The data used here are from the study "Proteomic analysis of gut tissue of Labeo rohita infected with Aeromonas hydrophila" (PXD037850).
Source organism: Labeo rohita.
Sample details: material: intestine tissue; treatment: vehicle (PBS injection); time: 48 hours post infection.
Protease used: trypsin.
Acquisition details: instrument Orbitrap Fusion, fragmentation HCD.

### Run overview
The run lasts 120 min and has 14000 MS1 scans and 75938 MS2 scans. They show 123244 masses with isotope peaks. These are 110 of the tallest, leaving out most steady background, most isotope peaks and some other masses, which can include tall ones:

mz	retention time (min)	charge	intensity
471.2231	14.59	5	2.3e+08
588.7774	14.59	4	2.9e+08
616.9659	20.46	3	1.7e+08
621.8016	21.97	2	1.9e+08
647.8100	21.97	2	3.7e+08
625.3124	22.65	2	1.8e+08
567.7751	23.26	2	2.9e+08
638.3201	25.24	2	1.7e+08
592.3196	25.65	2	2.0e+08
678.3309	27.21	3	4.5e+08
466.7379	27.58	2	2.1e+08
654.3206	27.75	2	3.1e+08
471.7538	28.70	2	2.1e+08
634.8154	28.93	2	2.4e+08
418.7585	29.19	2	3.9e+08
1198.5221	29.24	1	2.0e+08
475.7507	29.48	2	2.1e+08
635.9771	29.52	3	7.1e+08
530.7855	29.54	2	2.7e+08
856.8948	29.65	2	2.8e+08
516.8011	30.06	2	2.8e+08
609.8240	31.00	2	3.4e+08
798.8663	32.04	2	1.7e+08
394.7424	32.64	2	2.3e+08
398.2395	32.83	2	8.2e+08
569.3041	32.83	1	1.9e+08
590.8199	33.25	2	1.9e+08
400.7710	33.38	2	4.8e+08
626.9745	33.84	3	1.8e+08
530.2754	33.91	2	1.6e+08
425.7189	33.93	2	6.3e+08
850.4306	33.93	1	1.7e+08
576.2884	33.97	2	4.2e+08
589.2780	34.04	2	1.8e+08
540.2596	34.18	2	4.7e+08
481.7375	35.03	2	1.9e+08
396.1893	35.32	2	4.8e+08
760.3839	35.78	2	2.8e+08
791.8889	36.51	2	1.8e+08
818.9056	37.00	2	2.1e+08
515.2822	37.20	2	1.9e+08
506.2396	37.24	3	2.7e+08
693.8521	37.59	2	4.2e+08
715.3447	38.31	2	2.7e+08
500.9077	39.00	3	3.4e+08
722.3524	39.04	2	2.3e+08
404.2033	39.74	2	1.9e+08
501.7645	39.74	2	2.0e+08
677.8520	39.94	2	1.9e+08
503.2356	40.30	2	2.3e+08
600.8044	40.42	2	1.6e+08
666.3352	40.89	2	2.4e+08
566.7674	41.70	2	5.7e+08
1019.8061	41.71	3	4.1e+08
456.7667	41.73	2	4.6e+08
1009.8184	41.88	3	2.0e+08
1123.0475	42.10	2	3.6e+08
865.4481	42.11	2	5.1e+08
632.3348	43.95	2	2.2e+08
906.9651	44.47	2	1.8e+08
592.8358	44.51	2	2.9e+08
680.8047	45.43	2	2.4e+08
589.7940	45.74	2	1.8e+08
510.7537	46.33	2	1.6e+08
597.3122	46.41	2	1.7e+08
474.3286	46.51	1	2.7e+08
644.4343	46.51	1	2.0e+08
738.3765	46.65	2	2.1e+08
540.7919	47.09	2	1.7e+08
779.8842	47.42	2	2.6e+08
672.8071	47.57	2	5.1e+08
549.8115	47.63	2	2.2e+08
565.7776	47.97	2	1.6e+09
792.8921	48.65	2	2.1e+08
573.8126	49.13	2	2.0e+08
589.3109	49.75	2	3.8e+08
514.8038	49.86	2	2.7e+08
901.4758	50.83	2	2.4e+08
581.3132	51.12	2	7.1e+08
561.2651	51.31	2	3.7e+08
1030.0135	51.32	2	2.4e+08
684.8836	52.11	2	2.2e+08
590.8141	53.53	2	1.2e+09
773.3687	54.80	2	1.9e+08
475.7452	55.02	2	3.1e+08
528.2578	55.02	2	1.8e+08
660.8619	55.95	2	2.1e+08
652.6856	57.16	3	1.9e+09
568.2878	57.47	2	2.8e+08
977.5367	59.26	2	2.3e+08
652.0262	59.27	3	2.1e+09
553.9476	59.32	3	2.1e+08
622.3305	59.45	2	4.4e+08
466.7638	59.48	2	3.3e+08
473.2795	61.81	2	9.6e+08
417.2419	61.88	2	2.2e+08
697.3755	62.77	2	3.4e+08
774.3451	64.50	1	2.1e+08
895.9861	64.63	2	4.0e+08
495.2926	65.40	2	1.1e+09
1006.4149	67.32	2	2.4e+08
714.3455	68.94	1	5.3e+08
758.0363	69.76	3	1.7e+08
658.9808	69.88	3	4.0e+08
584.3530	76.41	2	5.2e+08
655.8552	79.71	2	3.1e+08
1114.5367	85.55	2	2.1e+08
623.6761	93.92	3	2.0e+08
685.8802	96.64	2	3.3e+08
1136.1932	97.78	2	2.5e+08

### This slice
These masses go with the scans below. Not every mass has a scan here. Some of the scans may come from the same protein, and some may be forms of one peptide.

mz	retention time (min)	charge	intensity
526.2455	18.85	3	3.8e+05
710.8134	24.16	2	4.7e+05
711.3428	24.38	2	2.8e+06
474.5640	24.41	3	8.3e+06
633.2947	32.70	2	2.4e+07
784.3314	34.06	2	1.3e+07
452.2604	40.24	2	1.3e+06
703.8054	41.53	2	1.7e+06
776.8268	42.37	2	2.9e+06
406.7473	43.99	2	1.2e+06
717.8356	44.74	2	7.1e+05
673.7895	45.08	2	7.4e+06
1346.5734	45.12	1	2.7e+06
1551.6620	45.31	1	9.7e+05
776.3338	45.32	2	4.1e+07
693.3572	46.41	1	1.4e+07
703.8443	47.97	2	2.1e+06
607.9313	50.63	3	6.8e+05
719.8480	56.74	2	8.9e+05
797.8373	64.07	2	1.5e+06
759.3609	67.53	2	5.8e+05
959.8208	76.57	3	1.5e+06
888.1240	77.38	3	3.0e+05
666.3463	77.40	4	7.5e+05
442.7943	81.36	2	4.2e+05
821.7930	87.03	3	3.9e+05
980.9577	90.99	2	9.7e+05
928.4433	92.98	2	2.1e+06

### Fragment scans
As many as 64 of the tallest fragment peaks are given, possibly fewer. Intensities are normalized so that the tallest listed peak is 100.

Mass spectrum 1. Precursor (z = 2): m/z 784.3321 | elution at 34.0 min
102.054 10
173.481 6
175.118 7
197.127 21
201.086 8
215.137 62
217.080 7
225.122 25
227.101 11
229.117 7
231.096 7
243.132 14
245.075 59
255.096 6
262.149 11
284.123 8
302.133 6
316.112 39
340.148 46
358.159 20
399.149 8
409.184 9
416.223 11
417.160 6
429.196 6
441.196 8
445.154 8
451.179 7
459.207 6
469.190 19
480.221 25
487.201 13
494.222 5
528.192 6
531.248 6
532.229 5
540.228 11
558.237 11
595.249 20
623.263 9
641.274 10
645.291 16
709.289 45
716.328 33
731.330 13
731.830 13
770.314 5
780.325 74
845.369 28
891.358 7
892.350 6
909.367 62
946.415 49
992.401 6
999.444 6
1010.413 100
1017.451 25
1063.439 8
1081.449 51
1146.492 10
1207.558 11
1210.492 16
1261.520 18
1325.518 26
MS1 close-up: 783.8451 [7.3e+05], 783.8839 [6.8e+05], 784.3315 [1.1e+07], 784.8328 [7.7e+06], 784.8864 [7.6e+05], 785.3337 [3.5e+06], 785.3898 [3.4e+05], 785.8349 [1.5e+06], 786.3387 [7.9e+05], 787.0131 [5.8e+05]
Peak identities:
y1 +R: 175.12
y2 +S: 262.15
y3 +M[Oxidation]: 409.18
y4 +A: 480.22
y5 +D: 595.25
y6 +N: 709.29
y7 +A: 780.33
y8 +E: 909.37
y9 +T: 1010.41
y10 +A: 1081.45
y11 +E: 1210.49
y12 +D: 1325.52
b2 +EL: 243.13
b3 +D: 358.16
b4 +E: 487.20
b5 +A: 558.24
y4-CH4SO: 416.22
y5-CH4SO: 531.25
y6-CH4SO: 645.29
y7-CH4SO: 716.33
y8-CH4SO: 845.37
y8-H2O: 891.36
y9-CH4SO: 946.42
y9-H2O: 992.40
y10-CH4SO: 1017.45
y10-H2O: 1063.44
y10-H2O++: 532.23
y11-CH4SO: 1146.49
y12-CH4SO: 1261.52
b2-H2O: 225.12
b3-H2O: 340.15
b4-H2O: 469.19
b5-H2O: 540.23
b6-H2O: 641.27
b7-H2O: 770.31
a1: 102.05
a2: 215.14
a4: 459.21
int. EA: 201.09
int. DE-CO: 217.08
int. LD: 229.12
int. TE: 231.10
int. DE: 245.08
int. EAT-H2O: 284.12
int. EAT: 302.13
int. DEA: 316.11
int. DEAT: 417.16
int. LDEA: 429.20
Best hit: ELDEATEANDAM[Oxidation]SR
How sure: 99%
Runners-up: none close
From: Myosin-11-like isoform X1 (ROHU_015601, A0A498NNZ3)

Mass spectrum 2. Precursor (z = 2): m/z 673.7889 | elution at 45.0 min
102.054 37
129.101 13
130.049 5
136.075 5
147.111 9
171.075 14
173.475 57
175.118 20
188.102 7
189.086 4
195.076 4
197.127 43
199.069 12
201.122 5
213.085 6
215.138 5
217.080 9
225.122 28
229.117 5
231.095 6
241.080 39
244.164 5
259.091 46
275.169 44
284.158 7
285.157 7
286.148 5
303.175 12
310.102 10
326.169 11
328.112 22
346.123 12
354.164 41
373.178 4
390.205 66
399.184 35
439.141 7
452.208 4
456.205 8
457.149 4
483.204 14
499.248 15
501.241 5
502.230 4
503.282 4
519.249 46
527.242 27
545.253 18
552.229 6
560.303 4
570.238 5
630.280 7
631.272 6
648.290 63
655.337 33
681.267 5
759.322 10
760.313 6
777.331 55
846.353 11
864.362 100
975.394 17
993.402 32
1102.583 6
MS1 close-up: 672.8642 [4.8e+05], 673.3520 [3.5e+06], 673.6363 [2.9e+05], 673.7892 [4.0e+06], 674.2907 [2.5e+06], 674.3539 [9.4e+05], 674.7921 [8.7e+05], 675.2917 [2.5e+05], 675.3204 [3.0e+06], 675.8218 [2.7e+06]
Peak identities:
y1 +R: 175.12
y2 +Q: 303.18
y3 +S: 390.21
y4 +E: 519.25
y5 +E: 648.29
y6 +E: 777.33
y7 +S: 864.36
y8 +E: 993.40
b2 +[Gln->pyro-Glu]-QL: 225.12
b3 +E: 354.16
b4 +E: 483.20
b5 +S: 570.24
y2-NH3: 286.15
y3-NH3: 373.18
y4-H2O: 501.24
y5-H2O: 630.28
y6-H2O: 759.32
y6-NH3: 760.31
y7-H2O: 846.35
y8-H2O: 975.39
b5-H2O: 552.23
b6-H2O: 681.27
a2: 197.13
a3: 326.17
int. ES-CO: 189.09
int. ES-H2O: 199.07
int. ES: 217.08
int. EE-CO: 231.10
int. EE-H2O: 241.08
int. EE: 259.09
int. EES-H2O: 328.11
int. EES: 346.12
E immonium: 102.05
Best hit: [Gln->pyro-Glu]-QLEESEEESQR
How sure: 99%
Runners-up: none close
From: Myosin-11-like isoform X1 (ROHU_015601, A0A498NNZ3)

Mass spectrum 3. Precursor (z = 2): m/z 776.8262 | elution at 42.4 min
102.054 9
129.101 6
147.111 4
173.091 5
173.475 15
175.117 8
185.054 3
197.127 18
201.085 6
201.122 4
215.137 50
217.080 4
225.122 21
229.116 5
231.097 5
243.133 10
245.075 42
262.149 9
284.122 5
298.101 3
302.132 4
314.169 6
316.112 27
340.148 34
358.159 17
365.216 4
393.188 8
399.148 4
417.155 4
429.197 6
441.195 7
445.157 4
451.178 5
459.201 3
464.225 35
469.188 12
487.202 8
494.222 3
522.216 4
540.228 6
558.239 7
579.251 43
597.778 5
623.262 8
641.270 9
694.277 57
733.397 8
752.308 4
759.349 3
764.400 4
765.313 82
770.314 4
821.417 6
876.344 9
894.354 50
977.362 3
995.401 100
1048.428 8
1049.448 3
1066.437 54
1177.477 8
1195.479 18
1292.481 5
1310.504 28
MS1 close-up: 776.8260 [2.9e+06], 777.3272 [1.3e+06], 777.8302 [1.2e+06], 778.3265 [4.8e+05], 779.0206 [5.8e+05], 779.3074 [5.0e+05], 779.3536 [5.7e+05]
Against scan 1, the neutral mass is about 15.01 Da lighter. Shared peaks include scan 1's b2, b3, b4, b5, y1 and y2. Moved by the same mass: that scan's y6 to 694.28, y7 to 765.31, y8 to 894.35, y9 to 995.40, y10 to 1066.44.
Peak identities:
y1 +R: 175.12
y2 +S: 262.15
y3 +M: 393.19
y4 +A: 464.23
y5 +D: 579.25
y6 +N[Deamidated]: 694.28
y7 +A: 765.31
y8 +E: 894.35
y9 +T: 995.40
y10 +A: 1066.44
y11 +E: 1195.48
y12 +D: 1310.50
b2 +EL: 243.13
b3 +D: 358.16
b4 +E: 487.20
b5 +A: 558.24
y8-H2O: 876.34
y10-H2O: 1048.43
y11-H2O: 1177.48
b2-H2O: 225.12
b3-H2O: 340.15
b4-H2O: 469.19
b5-H2O: 540.23
b6-H2O: 641.27
b7-H2O: 770.31
a1: 102.05
a2: 215.14
a4: 459.20
int. AT: 173.09
int. EA: 201.09
int. LD-CO: 201.12
int. DE-CO: 217.08
int. LD: 229.12
int. TE: 231.10
int. DE: 245.08
int. EAT-H2O: 284.12
int. DEA-H2O: 298.10
int. EAT: 302.13
int. DEA: 316.11
int. DEAT: 417.16
int. LDEA: 429.20
Best hit: ELDEATEAN[Deamidated]DAMSR
How sure: 99%
Runners-up: none close
From: Myosin-11-like isoform X1 (ROHU_015601, A0A498NNZ3)

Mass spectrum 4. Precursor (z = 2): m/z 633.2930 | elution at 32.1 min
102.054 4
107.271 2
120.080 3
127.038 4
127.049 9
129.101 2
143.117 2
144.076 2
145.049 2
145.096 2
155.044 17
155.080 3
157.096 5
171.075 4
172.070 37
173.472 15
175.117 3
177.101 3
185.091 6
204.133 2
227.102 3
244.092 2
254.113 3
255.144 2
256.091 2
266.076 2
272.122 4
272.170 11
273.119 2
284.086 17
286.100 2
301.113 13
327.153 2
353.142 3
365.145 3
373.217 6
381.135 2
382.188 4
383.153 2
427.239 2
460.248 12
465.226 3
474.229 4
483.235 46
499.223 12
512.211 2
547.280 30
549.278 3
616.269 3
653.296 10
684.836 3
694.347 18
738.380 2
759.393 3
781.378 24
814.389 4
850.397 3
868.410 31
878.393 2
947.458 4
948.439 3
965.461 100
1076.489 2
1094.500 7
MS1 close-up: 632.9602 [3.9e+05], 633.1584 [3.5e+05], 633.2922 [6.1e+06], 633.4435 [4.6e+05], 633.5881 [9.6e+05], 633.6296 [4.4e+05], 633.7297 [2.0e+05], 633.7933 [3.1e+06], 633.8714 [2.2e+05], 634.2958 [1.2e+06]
Peak identities:
y1 +R: 175.12
y2 +P: 272.17
y3 +T: 373.22
y4 +S: 460.25
y5 +S: 547.28
y6 +F: 694.35
y7 +S: 781.38
y8 +S: 868.41
y9 +P: 965.46
y9++: 483.24
y10 +E: 1094.50
b2 +GN: 172.07
b3 +E: 301.11
y2-NH3: 255.14
y7-H2O++: 382.19
y8-H2O: 850.40
y9-H2O: 947.46
y9-NH3: 948.44
y9-H2O++: 474.23
y10-H2O: 1076.49
b2-NH3: 155.04
b3-NH3: 284.09
b4-NH3: 381.14
a2: 144.08
a3: 273.12
int. PS-CO: 157.10
int. PS: 185.09
int. EP: 227.10
int. NE: 244.09
int. PSS-H2O: 254.11
int. PSS: 272.12
E immonium: 102.05
F immonium: 120.08
Best hit: GNEPSSFSSTPR
How sure: 99%
Runners-up: none close
From: Myosin-11-like isoform X1 (ROHU_015601, A0A498NNZ3)

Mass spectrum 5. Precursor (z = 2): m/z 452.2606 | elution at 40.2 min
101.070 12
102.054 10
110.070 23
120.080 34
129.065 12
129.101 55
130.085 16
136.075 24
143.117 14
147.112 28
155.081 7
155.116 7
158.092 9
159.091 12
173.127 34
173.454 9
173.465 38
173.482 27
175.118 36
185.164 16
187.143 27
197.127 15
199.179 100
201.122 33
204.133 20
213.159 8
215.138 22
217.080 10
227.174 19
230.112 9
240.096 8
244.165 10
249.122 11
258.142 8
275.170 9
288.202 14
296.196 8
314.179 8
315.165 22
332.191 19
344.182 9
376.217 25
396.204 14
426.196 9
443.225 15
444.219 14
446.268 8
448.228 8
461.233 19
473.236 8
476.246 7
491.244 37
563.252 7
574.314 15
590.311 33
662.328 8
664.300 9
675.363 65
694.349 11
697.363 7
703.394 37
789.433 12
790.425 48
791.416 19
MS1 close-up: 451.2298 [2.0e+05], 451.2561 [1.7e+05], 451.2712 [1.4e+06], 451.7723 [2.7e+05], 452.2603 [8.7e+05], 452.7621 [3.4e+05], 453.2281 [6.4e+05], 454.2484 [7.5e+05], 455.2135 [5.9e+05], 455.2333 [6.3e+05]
Peak identities:
y1 +K: 147.11
y2 +Q: 275.17
y3 +T: 376.22
y4 +D: 491.24
y5 +V: 590.31
y6 +L: 703.39
y7 +S: 790.43
b2 +LS: 201.12
y1-H2O: 129.10
y1-NH3: 130.09
y2-NH3: 258.14
y4-H2O: 473.24
b3-H2O: 296.20
a2: 173.13
Q immonium: 101.07
Best hit: LSLVDTQK
How sure: 99%
Runners-up: none close
From: Protein-serine O-palmitoleoyltransferase porcupine (H4Q32_007403, A0ABQ8MGN4)
Probably co-isolated: LITLEQGK, charge 2, m/z 451.27; its peaks: y2 204.13, b2 227.17, y3 332.19, y4 461.23, y5 574.31, y6 675.36

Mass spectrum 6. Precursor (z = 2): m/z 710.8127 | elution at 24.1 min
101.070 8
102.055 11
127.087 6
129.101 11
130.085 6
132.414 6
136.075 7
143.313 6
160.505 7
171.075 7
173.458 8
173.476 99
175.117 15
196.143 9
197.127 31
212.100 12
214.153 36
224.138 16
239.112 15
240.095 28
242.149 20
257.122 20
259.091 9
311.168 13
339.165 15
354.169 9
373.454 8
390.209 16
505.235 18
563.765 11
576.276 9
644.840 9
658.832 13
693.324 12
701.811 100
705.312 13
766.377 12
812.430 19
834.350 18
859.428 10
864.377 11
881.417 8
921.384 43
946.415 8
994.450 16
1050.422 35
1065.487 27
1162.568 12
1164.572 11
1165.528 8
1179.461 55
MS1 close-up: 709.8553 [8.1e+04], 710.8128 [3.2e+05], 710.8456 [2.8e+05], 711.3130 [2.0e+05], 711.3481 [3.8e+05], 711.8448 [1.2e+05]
Peak identities:
y1 +R: 175.12
y3 +SQ: 390.21
y4 +E[Carbamidomethyl]: 576.28
y5 +E: 705.31
y6 +E: 834.35
y7 +S: 921.38
y8 +E: 1050.42
y9 +E: 1179.46
b2 +QL: 242.15
b2-H2O: 224.14
b3-NH3: 354.17
a1: 101.07
a2: 214.15
prec-H2O++: 701.81
int. EE: 259.09
E immonium: 102.06
Best hit: QLEESEEE[Carbamidomethyl]SQR
How sure: 65%
Runners-up: QLEESEE[Carbamidomethyl]ESQR [10%]; another sequence or form [25%]
From: Myosin-11-like isoform X1 (ROHU_015601, A0A498NNZ3), if the peptide is right

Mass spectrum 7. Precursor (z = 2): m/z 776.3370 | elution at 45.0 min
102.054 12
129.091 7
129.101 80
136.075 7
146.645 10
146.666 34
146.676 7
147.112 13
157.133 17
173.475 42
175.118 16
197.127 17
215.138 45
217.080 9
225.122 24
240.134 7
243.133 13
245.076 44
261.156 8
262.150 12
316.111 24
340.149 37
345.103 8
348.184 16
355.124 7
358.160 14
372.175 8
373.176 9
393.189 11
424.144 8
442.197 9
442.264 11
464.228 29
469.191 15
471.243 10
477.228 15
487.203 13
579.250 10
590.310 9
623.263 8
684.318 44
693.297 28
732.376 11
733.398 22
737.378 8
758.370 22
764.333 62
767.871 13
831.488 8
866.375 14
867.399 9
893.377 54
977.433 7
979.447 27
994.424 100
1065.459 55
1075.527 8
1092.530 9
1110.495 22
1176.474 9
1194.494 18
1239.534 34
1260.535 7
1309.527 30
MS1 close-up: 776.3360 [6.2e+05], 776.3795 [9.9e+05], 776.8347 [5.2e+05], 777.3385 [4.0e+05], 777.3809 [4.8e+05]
Relative to scan 3, this peptide measures about 0.98 Da lighter. Shared peaks include scan 3's b2, b3, b4, y1, y2, y3, y4 and y5. Moved by the same mass: scan 3's y6 to 693.30, y7 to 764.33, y8 to 893.38, y9 to 994.42, y10 to 1065.46.
Peak identities:
y1 +R: 175.12
y2 +S: 262.15
y3 +M: 393.19
y4 +A: 464.23
y5 +D: 579.25
y6 +N: 693.30
y7 +A: 764.33
y8 +E: 893.38
y9 +T: 994.42
y10 +A: 1065.46
y11 +E: 1194.49
y12 +D: 1309.53
b2 +EL: 243.13
b3 +D: 358.16
b4 +E: 487.20
b2-H2O: 225.12
b3-H2O: 340.15
b4-H2O: 469.19
a1: 102.05
a2: 215.14
int. DE-CO: 217.08
int. DE: 245.08
int. DEA: 316.11
Best hit: ELDEATEANDAMSR
How sure: 99%
Runners-up: none close
From: Myosin-11-like isoform X1 (ROHU_015601, A0A498NNZ3)
Probably co-isolated: ALKEDEEFIESNK, charge 2, m/z 776.38; its peaks: y1 147.11, y2 261.16, y3 348.18, b4 442.26, y4 477.23, y5 590.31, y6 737.38, b9 1075.53, y9 1110.50, y10 1239.53

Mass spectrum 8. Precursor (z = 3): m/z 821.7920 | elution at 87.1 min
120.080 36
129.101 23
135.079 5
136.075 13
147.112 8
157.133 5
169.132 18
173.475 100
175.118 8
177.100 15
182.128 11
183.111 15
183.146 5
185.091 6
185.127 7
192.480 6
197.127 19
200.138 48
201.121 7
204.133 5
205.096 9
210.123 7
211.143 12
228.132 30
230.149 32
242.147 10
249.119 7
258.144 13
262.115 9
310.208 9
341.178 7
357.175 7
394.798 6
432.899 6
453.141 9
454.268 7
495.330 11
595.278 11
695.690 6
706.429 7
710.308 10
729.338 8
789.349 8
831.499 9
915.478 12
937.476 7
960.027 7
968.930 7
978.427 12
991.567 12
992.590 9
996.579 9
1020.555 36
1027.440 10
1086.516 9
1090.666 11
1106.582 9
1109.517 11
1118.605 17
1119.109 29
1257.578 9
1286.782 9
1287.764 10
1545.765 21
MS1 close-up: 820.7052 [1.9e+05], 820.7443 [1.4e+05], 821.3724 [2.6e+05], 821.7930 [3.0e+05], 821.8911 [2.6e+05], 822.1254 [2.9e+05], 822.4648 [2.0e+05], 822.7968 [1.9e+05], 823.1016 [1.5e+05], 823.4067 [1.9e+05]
Peak identities:
y1 +R: 175.12
y5: 595.28
y6 +D: 710.31
y10: 1106.58
y14: 1545.77
y17++ +VGK: 915.48
y19++ +PL: 1020.56
y21++ +PV: 1118.61
b2 +QV: 228.13
b2-H2O: 210.12
a2: 200.14
int. VPL: 310.21
int. KPD: 341.18
Y immonium: 136.08
y21++ M+1: 1119.11
Best hit: QVPVPLVGKPDQVGLLLDYEAGR
How sure: 90%
Runners-up: none close
From: Protein-serine O-palmitoleoyltransferase porcupine (H4Q32_007403, A0ABQ8MGN4)

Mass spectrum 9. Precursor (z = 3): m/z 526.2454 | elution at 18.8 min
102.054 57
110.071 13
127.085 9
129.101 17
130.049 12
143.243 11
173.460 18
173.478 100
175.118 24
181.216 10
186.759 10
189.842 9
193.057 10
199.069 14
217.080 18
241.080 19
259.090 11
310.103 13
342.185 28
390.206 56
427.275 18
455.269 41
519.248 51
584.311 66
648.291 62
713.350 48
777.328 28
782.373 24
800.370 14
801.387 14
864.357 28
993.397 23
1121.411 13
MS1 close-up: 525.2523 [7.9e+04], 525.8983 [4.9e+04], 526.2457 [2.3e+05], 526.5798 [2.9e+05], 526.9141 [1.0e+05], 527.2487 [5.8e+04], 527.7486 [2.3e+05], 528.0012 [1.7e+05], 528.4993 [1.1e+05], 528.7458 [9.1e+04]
Compared with scan 2, the neutral mass is about 230.15 Da heavier. Recurring here: that scan's y1, y3, y4, y5, y6, y7 and y8. Moved by the same mass: that scan's b2 to 455.27 (b3 here), b3 to 584.31 (b4 here), b4 to 713.35 (b5 here).
Peak identities:
y1 +R: 175.12
y3 +SQ: 390.21
y4 +E: 519.25
y5 +E: 648.29
y6 +E: 777.33
y7 +S: 864.36
y8 +E: 993.40
b2 +[Carbamidomethyl]-RQ: 342.19
b3 +L: 455.27
b4 +E: 584.31
b5 +E: 713.35
b6-H2O: 782.37
a3: 427.28
int. ES-H2O: 199.07
int. ES: 217.08
int. EE-H2O: 241.08
int. EE: 259.09
E immonium: 102.05
Best hit: [Carbamidomethyl]-RQLEESEEESQR
How sure: 70%
Runners-up: another sequence or form [30%]
From: Myosin-11-like isoform X1 (ROHU_015601, A0A498NNZ3), if the peptide is right

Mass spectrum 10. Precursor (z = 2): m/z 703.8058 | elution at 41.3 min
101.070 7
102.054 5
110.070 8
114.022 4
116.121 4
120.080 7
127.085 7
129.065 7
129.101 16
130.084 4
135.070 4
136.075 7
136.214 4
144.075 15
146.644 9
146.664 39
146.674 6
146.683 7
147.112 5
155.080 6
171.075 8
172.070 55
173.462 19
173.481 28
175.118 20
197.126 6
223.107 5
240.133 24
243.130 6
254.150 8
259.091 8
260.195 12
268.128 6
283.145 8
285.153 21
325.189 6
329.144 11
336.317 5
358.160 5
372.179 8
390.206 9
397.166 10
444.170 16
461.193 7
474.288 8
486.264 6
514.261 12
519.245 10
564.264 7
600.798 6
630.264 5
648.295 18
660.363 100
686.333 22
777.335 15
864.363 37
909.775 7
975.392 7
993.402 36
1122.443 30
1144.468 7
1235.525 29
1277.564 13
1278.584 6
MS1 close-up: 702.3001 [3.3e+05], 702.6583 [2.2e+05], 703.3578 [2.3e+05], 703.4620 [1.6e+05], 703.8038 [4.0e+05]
Relative to scan 2, this peptide measures about 60.03 Da heavier. Shared peaks include that scan's y1, y3, y4, y5, y6, y7 and y8. Shifted by that mass: scan 2's b2 to 285.15, b5 to 630.26.
Peak identities:
y1 +R: 175.12
y3 +SQ: 390.21
y4 +E: 519.25
y5 +E: 648.30
y6 +E: 777.34
y7 +S: 864.36
y8 +E: 993.40
y9 +E: 1122.44
y10 +L: 1235.53
b1 +[Carbamyl]-Q: 172.07
b2 +L: 285.15
b5 +EES: 630.26
y8-H2O: 975.39
b2-NH3: 268.13
b3-NH3: 397.17
a1: 144.08
Q immonium: 101.07
E immonium: 102.05
Best hit: [Carbamyl]-QLEESEEESQR
How sure: 90%
Runners-up: none close
From: Myosin-11-like isoform X1 (ROHU_015601, A0A498NNZ3)

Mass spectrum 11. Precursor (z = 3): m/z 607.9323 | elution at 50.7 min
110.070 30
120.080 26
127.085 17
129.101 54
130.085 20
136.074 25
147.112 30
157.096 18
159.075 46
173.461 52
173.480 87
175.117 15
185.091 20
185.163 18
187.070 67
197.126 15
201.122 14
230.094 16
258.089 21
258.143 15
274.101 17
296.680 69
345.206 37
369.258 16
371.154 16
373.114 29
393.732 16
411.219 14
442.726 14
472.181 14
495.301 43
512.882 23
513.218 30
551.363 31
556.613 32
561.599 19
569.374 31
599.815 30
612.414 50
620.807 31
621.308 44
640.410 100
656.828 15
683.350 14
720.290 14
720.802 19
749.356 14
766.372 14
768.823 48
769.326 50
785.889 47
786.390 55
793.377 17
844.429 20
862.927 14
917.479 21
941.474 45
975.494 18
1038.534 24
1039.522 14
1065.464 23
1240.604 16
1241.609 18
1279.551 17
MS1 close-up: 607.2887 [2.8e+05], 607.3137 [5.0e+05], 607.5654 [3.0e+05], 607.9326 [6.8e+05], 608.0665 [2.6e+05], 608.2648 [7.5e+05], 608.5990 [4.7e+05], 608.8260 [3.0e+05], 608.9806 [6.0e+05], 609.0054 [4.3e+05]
Peak identities:
y1 +K: 147.11
y3 +TY: 411.22
y8: 1065.46
y10 +DV: 1279.55
y11++ +C[Carbamidomethyl]: 720.29
y12++ +P: 768.82
y12+++: 512.88
b2 +DA: 187.07
y1-H2O: 129.10
y1-NH3: 130.09
a2: 159.08
a3: 258.14
H immonium: 110.07
Y immonium: 136.07
y12+++ M+1: 513.22
y12++ M+1: 769.33
Best hit: DAVPC[Carbamidomethyl]DVC[Carbamidomethyl]DEHLTYK
How sure: 99%
Runners-up: none close
From: E3 ubiquitin-ligase TRIM39-like protein (ROHU_004226, A0A498NPT8)
Probably co-isolated: RPGAIPPPPPPPSSGIMR, charge 3, m/z 608.67; its peaks: y1 175.12, b5 495.30, y8 844.43, y9 941.47, y10 1038.53

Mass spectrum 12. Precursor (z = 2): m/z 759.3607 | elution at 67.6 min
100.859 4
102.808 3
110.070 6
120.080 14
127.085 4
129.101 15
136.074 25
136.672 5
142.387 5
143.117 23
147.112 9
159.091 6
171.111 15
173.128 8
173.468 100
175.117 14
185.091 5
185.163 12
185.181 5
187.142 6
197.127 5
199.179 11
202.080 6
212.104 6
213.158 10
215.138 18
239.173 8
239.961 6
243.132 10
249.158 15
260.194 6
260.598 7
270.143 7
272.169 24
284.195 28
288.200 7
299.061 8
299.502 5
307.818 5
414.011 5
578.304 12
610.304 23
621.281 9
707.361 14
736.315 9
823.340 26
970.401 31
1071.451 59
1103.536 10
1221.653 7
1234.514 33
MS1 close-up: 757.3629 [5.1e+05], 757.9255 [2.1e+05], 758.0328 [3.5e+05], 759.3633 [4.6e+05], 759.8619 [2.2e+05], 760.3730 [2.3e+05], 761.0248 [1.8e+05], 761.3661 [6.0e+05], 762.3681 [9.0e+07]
Peak identities:
y1 +R: 175.12
y5: 621.28
y6 +D: 736.32
y7 +S: 823.34
y8 +F: 970.40
y9 +T: 1071.45
y10 +Y: 1234.51
b2 +GI: 171.11
b3 +L: 284.20
a2: 143.12
F immonium: 120.08
Y immonium: 136.07
Best hit: GILYTFSDTETDR
How sure: 99%
Runners-up: none close
From: Adenylate kinase 4, mitochondrial (AK4, A0ABQ8ML56)

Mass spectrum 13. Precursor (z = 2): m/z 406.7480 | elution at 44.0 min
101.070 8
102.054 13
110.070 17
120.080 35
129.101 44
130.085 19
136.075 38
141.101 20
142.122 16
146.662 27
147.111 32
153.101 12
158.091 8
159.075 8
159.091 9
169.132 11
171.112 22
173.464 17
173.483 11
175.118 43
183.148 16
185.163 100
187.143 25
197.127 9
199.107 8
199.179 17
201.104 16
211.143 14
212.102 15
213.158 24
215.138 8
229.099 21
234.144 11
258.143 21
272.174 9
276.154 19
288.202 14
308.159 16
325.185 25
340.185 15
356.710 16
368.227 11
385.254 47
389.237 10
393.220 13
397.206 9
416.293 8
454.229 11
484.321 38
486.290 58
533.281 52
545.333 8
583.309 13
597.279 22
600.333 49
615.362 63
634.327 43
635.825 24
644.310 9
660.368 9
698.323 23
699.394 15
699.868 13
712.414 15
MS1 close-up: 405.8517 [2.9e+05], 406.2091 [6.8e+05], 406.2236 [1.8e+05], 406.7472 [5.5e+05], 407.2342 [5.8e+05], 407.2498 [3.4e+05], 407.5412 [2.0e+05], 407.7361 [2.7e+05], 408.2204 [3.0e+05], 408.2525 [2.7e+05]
Peak identities:
y1 +K: 147.11
y2 +E: 276.15
y3 +L: 389.24
y4 +P: 486.29
y5 +N: 600.33
y6 +V: 699.39
b2 +LV: 213.16
y1-H2O: 129.10
y1-NH3: 130.09
y2-H2O: 258.14
y5-NH3: 583.31
a2: 185.16
int. NPL: 325.19
int. PLE: 340.19
int. NPLE: 454.23
E immonium: 102.05
Best hit: LVNPLEK
How sure: 95%
Runners-up: none close
From: E3 ubiquitin-ligase TRIM39-like protein (ROHU_004226, A0A498NPT8)

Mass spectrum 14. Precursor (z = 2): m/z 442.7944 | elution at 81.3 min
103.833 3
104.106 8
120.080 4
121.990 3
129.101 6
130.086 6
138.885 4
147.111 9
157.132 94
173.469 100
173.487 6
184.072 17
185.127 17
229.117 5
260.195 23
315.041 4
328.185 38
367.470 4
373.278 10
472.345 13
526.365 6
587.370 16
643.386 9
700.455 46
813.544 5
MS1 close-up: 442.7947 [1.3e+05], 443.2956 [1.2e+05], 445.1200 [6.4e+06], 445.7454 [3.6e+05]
Peak identities:
y1 +K: 147.11
y2 +L: 260.20
y3 +L: 373.28
y4 +V: 472.35
y5 +D: 587.37
y6 +L: 700.46
y7 +I: 813.54
b2 +AI: 185.13
y1-H2O: 129.10
y1-NH3: 130.09
a2: 157.13
int. LD: 229.12
int. LDV: 328.19
Best hit: AILDVLLK
How sure: 99%
Runners-up: none close
From: DnaJ homolog subfamily C member 10 (ROHU_021590, A0A498N9F6)

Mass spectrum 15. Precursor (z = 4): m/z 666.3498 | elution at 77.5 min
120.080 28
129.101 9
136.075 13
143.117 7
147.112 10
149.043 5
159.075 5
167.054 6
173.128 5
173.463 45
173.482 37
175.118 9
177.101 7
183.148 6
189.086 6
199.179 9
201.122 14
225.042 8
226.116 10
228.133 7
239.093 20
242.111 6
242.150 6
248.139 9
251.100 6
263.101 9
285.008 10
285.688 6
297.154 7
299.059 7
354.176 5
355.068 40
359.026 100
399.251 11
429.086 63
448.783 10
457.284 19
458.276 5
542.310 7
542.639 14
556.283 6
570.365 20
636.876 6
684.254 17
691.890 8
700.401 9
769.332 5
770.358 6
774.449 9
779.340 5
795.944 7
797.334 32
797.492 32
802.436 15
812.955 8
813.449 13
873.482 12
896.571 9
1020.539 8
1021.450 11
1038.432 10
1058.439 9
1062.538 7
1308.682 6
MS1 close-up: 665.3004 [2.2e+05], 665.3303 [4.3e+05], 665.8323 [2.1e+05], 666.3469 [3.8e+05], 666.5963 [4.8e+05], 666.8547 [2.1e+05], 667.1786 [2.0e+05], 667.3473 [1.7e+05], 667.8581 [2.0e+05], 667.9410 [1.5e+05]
Peak identities:
y1 +R: 175.12
y4 +GKP: 457.28
y5 +L: 570.37
y5++: 285.69
y8 +GGI: 797.49
y8++: 399.25
y9++ +V: 448.78
y13++: 700.40
y15++ +PQ: 812.96
y15+++: 542.31
b7: 684.25
b8 +I: 797.33
b11 +PGS: 1038.43
y13-NH3++: 691.89
a2: 189.09
int. GGI: 228.13
int. PGS: 242.11
int. PQQ: 354.18
F immonium: 120.08
Best hit: DTGASHDIPGSPQQFDLVGGILGKPR
How sure: 90%
Runners-up: none close
From: E3 ubiquitin-ligase TRIM39-like protein (ROHU_004226, A0A498NPT8)

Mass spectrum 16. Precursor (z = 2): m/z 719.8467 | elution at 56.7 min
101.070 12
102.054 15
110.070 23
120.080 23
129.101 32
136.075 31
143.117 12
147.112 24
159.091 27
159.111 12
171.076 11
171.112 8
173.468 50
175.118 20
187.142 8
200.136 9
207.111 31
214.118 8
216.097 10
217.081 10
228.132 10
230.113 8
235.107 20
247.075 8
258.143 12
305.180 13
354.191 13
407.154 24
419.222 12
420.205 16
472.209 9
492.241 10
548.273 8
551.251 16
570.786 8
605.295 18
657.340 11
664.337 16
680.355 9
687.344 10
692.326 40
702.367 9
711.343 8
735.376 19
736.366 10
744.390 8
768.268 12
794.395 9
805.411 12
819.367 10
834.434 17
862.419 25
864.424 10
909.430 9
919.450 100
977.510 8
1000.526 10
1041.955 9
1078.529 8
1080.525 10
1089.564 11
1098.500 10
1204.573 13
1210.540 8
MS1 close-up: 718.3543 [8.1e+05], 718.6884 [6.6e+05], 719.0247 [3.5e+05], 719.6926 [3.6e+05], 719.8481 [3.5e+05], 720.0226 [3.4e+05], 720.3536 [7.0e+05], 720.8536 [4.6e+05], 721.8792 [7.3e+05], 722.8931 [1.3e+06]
Peak identities:
y1 +R: 175.12
y6: 548.27
y7 +G: 605.30
y8 +S: 692.33
y9 +L: 805.41
y10 +G: 862.42
y11 +G: 919.45
y13 +GI: 1089.56
y14 +D: 1204.57
b2 +SF: 235.11
b4 +DG: 407.15
a2: 207.11
prec-NH3++: 711.34
int. GIG: 228.13
int. GAT: 230.11
int. GLS: 258.14
F immonium: 120.08
Best hit: SFDGIGGLSGGGATSR
How sure: 99%
Runners-up: none close
From: Galactocerebrosidase (ROHU_011425, A0A498LP83)

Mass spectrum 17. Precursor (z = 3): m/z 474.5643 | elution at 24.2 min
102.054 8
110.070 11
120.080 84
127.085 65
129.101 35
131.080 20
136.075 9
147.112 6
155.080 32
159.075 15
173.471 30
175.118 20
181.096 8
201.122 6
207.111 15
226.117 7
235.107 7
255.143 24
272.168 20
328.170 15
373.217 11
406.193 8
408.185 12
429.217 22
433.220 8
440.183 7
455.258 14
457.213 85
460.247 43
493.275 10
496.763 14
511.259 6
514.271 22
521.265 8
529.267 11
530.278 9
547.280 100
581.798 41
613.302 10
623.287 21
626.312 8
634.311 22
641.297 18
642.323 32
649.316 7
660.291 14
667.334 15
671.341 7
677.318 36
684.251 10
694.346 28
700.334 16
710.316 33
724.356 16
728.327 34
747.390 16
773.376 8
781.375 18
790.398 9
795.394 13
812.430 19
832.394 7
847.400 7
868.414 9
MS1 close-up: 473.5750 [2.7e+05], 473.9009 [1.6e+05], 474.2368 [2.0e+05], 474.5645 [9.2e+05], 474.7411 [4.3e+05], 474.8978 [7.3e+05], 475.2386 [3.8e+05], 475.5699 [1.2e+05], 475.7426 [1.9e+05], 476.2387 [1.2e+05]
Against scan 4, this peptide measures about 156.10 Da heavier. Shared peaks include that scan's y1, y2, y3, y4, y5, y6, y7 and y8. Shifted by that mass: scan 4's b2 to 328.17 (b3 here), b3 to 457.21 (b4 here).
Peak identities:
y1 +R: 175.12
y2 +P: 272.17
y3 +T: 373.22
y4 +S: 460.25
y5 +S: 547.28
y6 +F: 694.35
y7 +S: 781.38
y8 +S: 868.41
b3 +RGN: 328.17
b4 +E: 457.21
b6 +PS: 641.30
b7 +S: 728.33
y2-NH3: 255.14
y5-H2O: 529.27
y6-NH3: 677.32
b4-NH3: 440.18
b6-H2O: 623.29
b7-H2O: 710.32
a4: 429.22
a6: 613.30
a7: 700.33
int. SF-CO: 207.11
int. SF: 235.11
E immonium: 102.05
F immonium: 120.08
Best hit: RGNEPSSFSSTPR
How sure: 99%
Runners-up: none close
From: Myosin-11-like isoform X1 (ROHU_015601, A0A498NNZ3)

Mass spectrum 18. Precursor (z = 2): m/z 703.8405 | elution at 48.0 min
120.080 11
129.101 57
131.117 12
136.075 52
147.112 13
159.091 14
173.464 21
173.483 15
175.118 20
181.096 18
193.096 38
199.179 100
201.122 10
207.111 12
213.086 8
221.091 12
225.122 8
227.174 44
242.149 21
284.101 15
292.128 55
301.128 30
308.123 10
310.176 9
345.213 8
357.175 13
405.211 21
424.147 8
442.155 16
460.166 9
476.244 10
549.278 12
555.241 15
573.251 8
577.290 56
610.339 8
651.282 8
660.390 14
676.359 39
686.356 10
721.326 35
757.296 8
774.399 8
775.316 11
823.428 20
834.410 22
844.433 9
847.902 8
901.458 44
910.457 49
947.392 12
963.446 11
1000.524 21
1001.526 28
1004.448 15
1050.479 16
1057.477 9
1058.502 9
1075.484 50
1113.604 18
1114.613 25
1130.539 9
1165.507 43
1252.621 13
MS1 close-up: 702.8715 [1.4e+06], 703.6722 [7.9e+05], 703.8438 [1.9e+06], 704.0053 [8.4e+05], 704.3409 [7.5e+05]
Peak identities:
y1 +R: 175.12
y4 +TC[Carbamidomethyl]L: 549.28
y6 +GD: 721.33
y7 +I: 834.41
y8 +E: 963.45
y9 +S: 1050.48
y10 +D: 1165.51
b2 +LQ: 242.15
b3 +D: 357.18
b5 +SE: 573.25
b2-NH3: 225.12
b5-H2O: 555.24
Best hit: LQDSEIGDTC[Carbamidomethyl]LR
How sure: 90%
Runners-up: none close
From: DnaJ homolog subfamily C member 10 (ROHU_021590, A0A498N9F6)

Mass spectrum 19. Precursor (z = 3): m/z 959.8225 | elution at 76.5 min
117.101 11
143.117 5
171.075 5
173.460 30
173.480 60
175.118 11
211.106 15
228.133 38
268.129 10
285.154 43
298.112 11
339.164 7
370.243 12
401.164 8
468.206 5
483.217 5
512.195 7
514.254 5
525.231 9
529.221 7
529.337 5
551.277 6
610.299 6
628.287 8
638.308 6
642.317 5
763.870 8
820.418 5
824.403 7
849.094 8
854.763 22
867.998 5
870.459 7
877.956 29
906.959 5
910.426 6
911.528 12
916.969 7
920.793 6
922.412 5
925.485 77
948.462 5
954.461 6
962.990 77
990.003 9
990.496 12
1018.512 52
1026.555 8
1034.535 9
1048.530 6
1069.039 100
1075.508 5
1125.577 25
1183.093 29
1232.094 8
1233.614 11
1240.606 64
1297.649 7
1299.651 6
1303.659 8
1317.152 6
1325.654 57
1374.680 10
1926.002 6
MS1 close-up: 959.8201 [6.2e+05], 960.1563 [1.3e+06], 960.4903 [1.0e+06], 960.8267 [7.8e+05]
Peak identities:
y1 +R: 175.12
y5: 529.34
y8 +RPE: 911.53
y9 +D: 1026.56
y13++: 763.87
y14++ +I: 820.42
y16++ +PL: 925.49
y17++ +E: 990.00
y18++ +G: 1018.51
y19++ +T: 1069.04
y20++ +I: 1125.58
y21++ +D: 1183.09
y22++ +D: 1240.61
y24++ +GI: 1325.65
b2 +VQ: 228.13
b3 +G: 285.15
b6 +IDD: 628.29
y16-NH3++: 916.97
y22-NH3++: 1232.09
y24-NH3++: 1317.15
b2-NH3: 211.11
b3-NH3: 268.13
b8-H2O: 824.40
int. GIDD: 401.16
y17++ M+1: 990.50
Best hit: VQGIDDITGEPLIQQEDDRPEALVAR
How sure: 99%
Runners-up: none close
From: Adenylate kinase 4, mitochondrial (AK4, A0ABQ8ML56)

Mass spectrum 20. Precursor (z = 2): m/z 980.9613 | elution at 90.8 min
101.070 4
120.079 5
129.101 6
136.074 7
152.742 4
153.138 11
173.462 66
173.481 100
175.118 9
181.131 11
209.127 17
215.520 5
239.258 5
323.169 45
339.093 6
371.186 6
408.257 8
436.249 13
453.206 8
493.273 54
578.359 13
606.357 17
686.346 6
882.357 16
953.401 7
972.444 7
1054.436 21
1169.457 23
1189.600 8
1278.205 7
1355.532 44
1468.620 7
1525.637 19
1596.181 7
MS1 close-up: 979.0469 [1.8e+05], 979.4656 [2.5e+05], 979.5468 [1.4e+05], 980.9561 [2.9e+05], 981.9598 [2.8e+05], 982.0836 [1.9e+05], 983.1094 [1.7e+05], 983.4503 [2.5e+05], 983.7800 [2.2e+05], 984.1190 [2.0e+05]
Peak identities: nothing assigned
Best hit: unknown

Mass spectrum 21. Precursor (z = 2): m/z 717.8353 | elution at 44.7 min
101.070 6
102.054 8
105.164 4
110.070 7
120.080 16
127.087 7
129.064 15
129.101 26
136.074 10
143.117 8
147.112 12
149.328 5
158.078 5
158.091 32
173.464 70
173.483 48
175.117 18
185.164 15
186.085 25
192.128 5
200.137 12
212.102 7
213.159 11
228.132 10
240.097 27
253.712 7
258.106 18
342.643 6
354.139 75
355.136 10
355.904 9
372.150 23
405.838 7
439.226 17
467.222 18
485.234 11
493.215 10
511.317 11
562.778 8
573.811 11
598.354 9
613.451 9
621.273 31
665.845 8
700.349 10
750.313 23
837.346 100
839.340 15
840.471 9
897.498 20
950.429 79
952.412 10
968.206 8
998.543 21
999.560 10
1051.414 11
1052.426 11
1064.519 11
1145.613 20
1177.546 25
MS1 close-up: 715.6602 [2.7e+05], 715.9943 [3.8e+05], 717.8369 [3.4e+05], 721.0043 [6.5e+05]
Peak identities:
y1 +R: 175.12
y4 +C[Carbamidomethyl]AS: 493.22
y6 +GA: 621.27
y7 +E: 750.31
y8 +S: 837.35
y9 +L: 950.43
y11 +NL: 1177.55
b2 +EQ: 258.11
b3 +N: 372.15
b4 +L: 485.23
y1-NH3: 158.09
b2-H2O: 240.10
b3-H2O: 354.14
b4-H2O: 467.22
a1: 102.05
int. GA: 129.06
int. NL-CO: 200.14
int. NL: 228.13
Q immonium: 101.07
Best hit: EQNLLSEGAC[Carbamidomethyl]ASR
How sure: 99%
Runners-up: none close
From: DnaJ homolog subfamily C member 10 (ROHU_021590, A0A498N9F6)

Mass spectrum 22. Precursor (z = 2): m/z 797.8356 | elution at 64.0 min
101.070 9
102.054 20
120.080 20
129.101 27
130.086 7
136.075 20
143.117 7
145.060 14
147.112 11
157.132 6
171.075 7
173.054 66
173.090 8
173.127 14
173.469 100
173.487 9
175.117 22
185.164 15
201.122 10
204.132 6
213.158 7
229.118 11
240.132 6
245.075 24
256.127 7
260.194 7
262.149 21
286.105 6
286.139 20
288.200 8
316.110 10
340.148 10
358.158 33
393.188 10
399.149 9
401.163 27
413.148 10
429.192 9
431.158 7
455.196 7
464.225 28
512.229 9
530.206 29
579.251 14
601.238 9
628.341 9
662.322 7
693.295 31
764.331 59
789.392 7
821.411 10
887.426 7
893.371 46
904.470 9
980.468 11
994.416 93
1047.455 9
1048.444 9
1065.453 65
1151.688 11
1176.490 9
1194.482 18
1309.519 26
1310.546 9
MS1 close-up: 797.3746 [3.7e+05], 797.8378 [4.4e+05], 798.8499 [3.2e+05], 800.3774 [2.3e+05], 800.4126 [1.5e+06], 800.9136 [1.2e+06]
Compared with scan 7, the neutral mass is about 43.00 Da heavier. The peaks in common include that scan's y4, y5, y6, y7, y8, y9, y10 and y12. Shifted by that mass: scan 7's b3 to 401.16, b4 to 530.21.
Peak identities:
y1 +R: 175.12
y2 +S: 262.15
y3 +M: 393.19
y4 +A: 464.23
y5 +D: 579.25
y6 +N: 693.30
y7 +A: 764.33
y8 +E: 893.37
y9 +T: 994.42
y10 +A: 1065.45
y12 +DE: 1309.52
b1 +[Carbamyl]-E: 173.05
b2 +L: 286.14
b3 +D: 401.16
b4 +E: 530.21
b5 +A: 601.24
y11-H2O: 1176.49
a1: 145.06
int. AT: 173.09
int. LD-CO: 201.12
int. LD: 229.12
int. DE: 245.08
int. DEA: 316.11
int. LDE-H2O: 340.15
int. LDE: 358.16
int. LDEA: 429.19
E immonium: 102.05
Best hit: [Carbamyl]-ELDEATEANDAMSR
How sure: 90%
Runners-up: none close
From: Myosin-11-like isoform X1 (ROHU_015601, A0A498NNZ3)

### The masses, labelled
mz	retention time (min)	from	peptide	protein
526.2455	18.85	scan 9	[Carbamidomethyl]-RQLEESEEESQR (uncertain)	Myosin-11-like isoform X1 (A0A498NNZ3), if the peptide is right
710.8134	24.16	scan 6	QLEESEEE[Carbamidomethyl]SQR (uncertain)	Myosin-11-like isoform X1 (A0A498NNZ3), if the peptide is right
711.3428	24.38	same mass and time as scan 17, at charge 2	RGNEPSSFSSTPR	Myosin-11-like isoform X1 (A0A498NNZ3)
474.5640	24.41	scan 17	RGNEPSSFSSTPR	Myosin-11-like isoform X1 (A0A498NNZ3)
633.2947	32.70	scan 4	GNEPSSFSSTPR	Myosin-11-like isoform X1 (A0A498NNZ3)
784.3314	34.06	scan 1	ELDEATEANDAM[Oxidation]SR	Myosin-11-like isoform X1 (A0A498NNZ3)
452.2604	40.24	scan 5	LSLVDTQK	Protein-serine O-palmitoleoyltransferase porcupine (A0ABQ8MGN4)
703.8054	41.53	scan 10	[Carbamyl]-QLEESEEESQR	Myosin-11-like isoform X1 (A0A498NNZ3)
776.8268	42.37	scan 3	ELDEATEAN[Deamidated]DAMSR	Myosin-11-like isoform X1 (A0A498NNZ3)
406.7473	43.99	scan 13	LVNPLEK	E3 ubiquitin-ligase TRIM39-like protein (A0A498NPT8)
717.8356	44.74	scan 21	EQNLLSEGAC[Carbamidomethyl]ASR	DnaJ homolog subfamily C member 10 (A0A498N9F6)
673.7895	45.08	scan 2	[Gln->pyro-Glu]-QLEESEEESQR	Myosin-11-like isoform X1 (A0A498NNZ3)
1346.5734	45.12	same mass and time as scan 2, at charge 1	[Gln->pyro-Glu]-QLEESEEESQR	Myosin-11-like isoform X1 (A0A498NNZ3)
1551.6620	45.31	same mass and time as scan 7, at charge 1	ELDEATEANDAMSR	Myosin-11-like isoform X1 (A0A498NNZ3)
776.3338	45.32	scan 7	ELDEATEANDAMSR	Myosin-11-like isoform X1 (A0A498NNZ3)
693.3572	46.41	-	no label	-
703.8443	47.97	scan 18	LQDSEIGDTC[Carbamidomethyl]LR	DnaJ homolog subfamily C member 10 (A0A498N9F6)
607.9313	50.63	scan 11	DAVPC[Carbamidomethyl]DVC[Carbamidomethyl]DEHLTYK	E3 ubiquitin-ligase TRIM39-like protein (A0A498NPT8)
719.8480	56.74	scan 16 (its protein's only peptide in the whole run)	SFDGIGGLSGGGATSR	Galactocerebrosidase (A0A498LP83) (rests on one peptide)
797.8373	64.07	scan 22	[Carbamyl]-ELDEATEANDAMSR	Myosin-11-like isoform X1 (A0A498NNZ3)
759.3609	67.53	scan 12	GILYTFSDTETDR	AK4
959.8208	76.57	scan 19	VQGIDDITGEPLIQQEDDRPEALVAR	AK4
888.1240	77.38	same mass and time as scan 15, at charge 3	DTGASHDIPGSPQQFDLVGGILGKPR	E3 ubiquitin-ligase TRIM39-like protein (A0A498NPT8)
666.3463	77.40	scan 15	DTGASHDIPGSPQQFDLVGGILGKPR	E3 ubiquitin-ligase TRIM39-like protein (A0A498NPT8)
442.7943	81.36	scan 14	AILDVLLK	DnaJ homolog subfamily C member 10 (A0A498N9F6)
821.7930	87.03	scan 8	QVPVPLVGKPDQVGLLLDYEAGR	Protein-serine O-palmitoleoyltransferase porcupine (A0ABQ8MGN4)
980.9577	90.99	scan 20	no label	-
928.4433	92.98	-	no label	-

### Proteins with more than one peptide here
- Scans 1, 2, 3, 4, 7, 10, 17 and 22: 4 peptides of Myosin-11-like isoform X1 (ROHU_015601, A0A498NNZ3). These scans cover residues 1726-1736, 1747-1760 and 1771-1783 of its 1816 residues. Scans 6 and 9 may belong here too.
- Scans 5 and 8: 2 peptides of Protein-serine O-palmitoleoyltransferase porcupine (H4Q32_007403, A0ABQ8MGN4). These scans cover residues 580-610 of its 648 residues.
- Scans 11, 13 and 15: 3 peptides of E3 ubiquitin-ligase TRIM39-like protein (ROHU_004226, A0A498NPT8). These scans cover residues 88-102, 133-139 and 376-401 of its 536 residues.
- Scans 12 and 19: 2 peptides of Adenylate kinase 4, mitochondrial (AK4, A0ABQ8ML56). These scans cover residues 146-171 and 190-202 of its 228 residues.
- Scans 14, 18 and 21: 3 peptides of DnaJ homolog subfamily C member 10 (ROHU_021590, A0A498N9F6). These scans cover residues 81-93, 216-223 and 386-397 of its 1277 residues.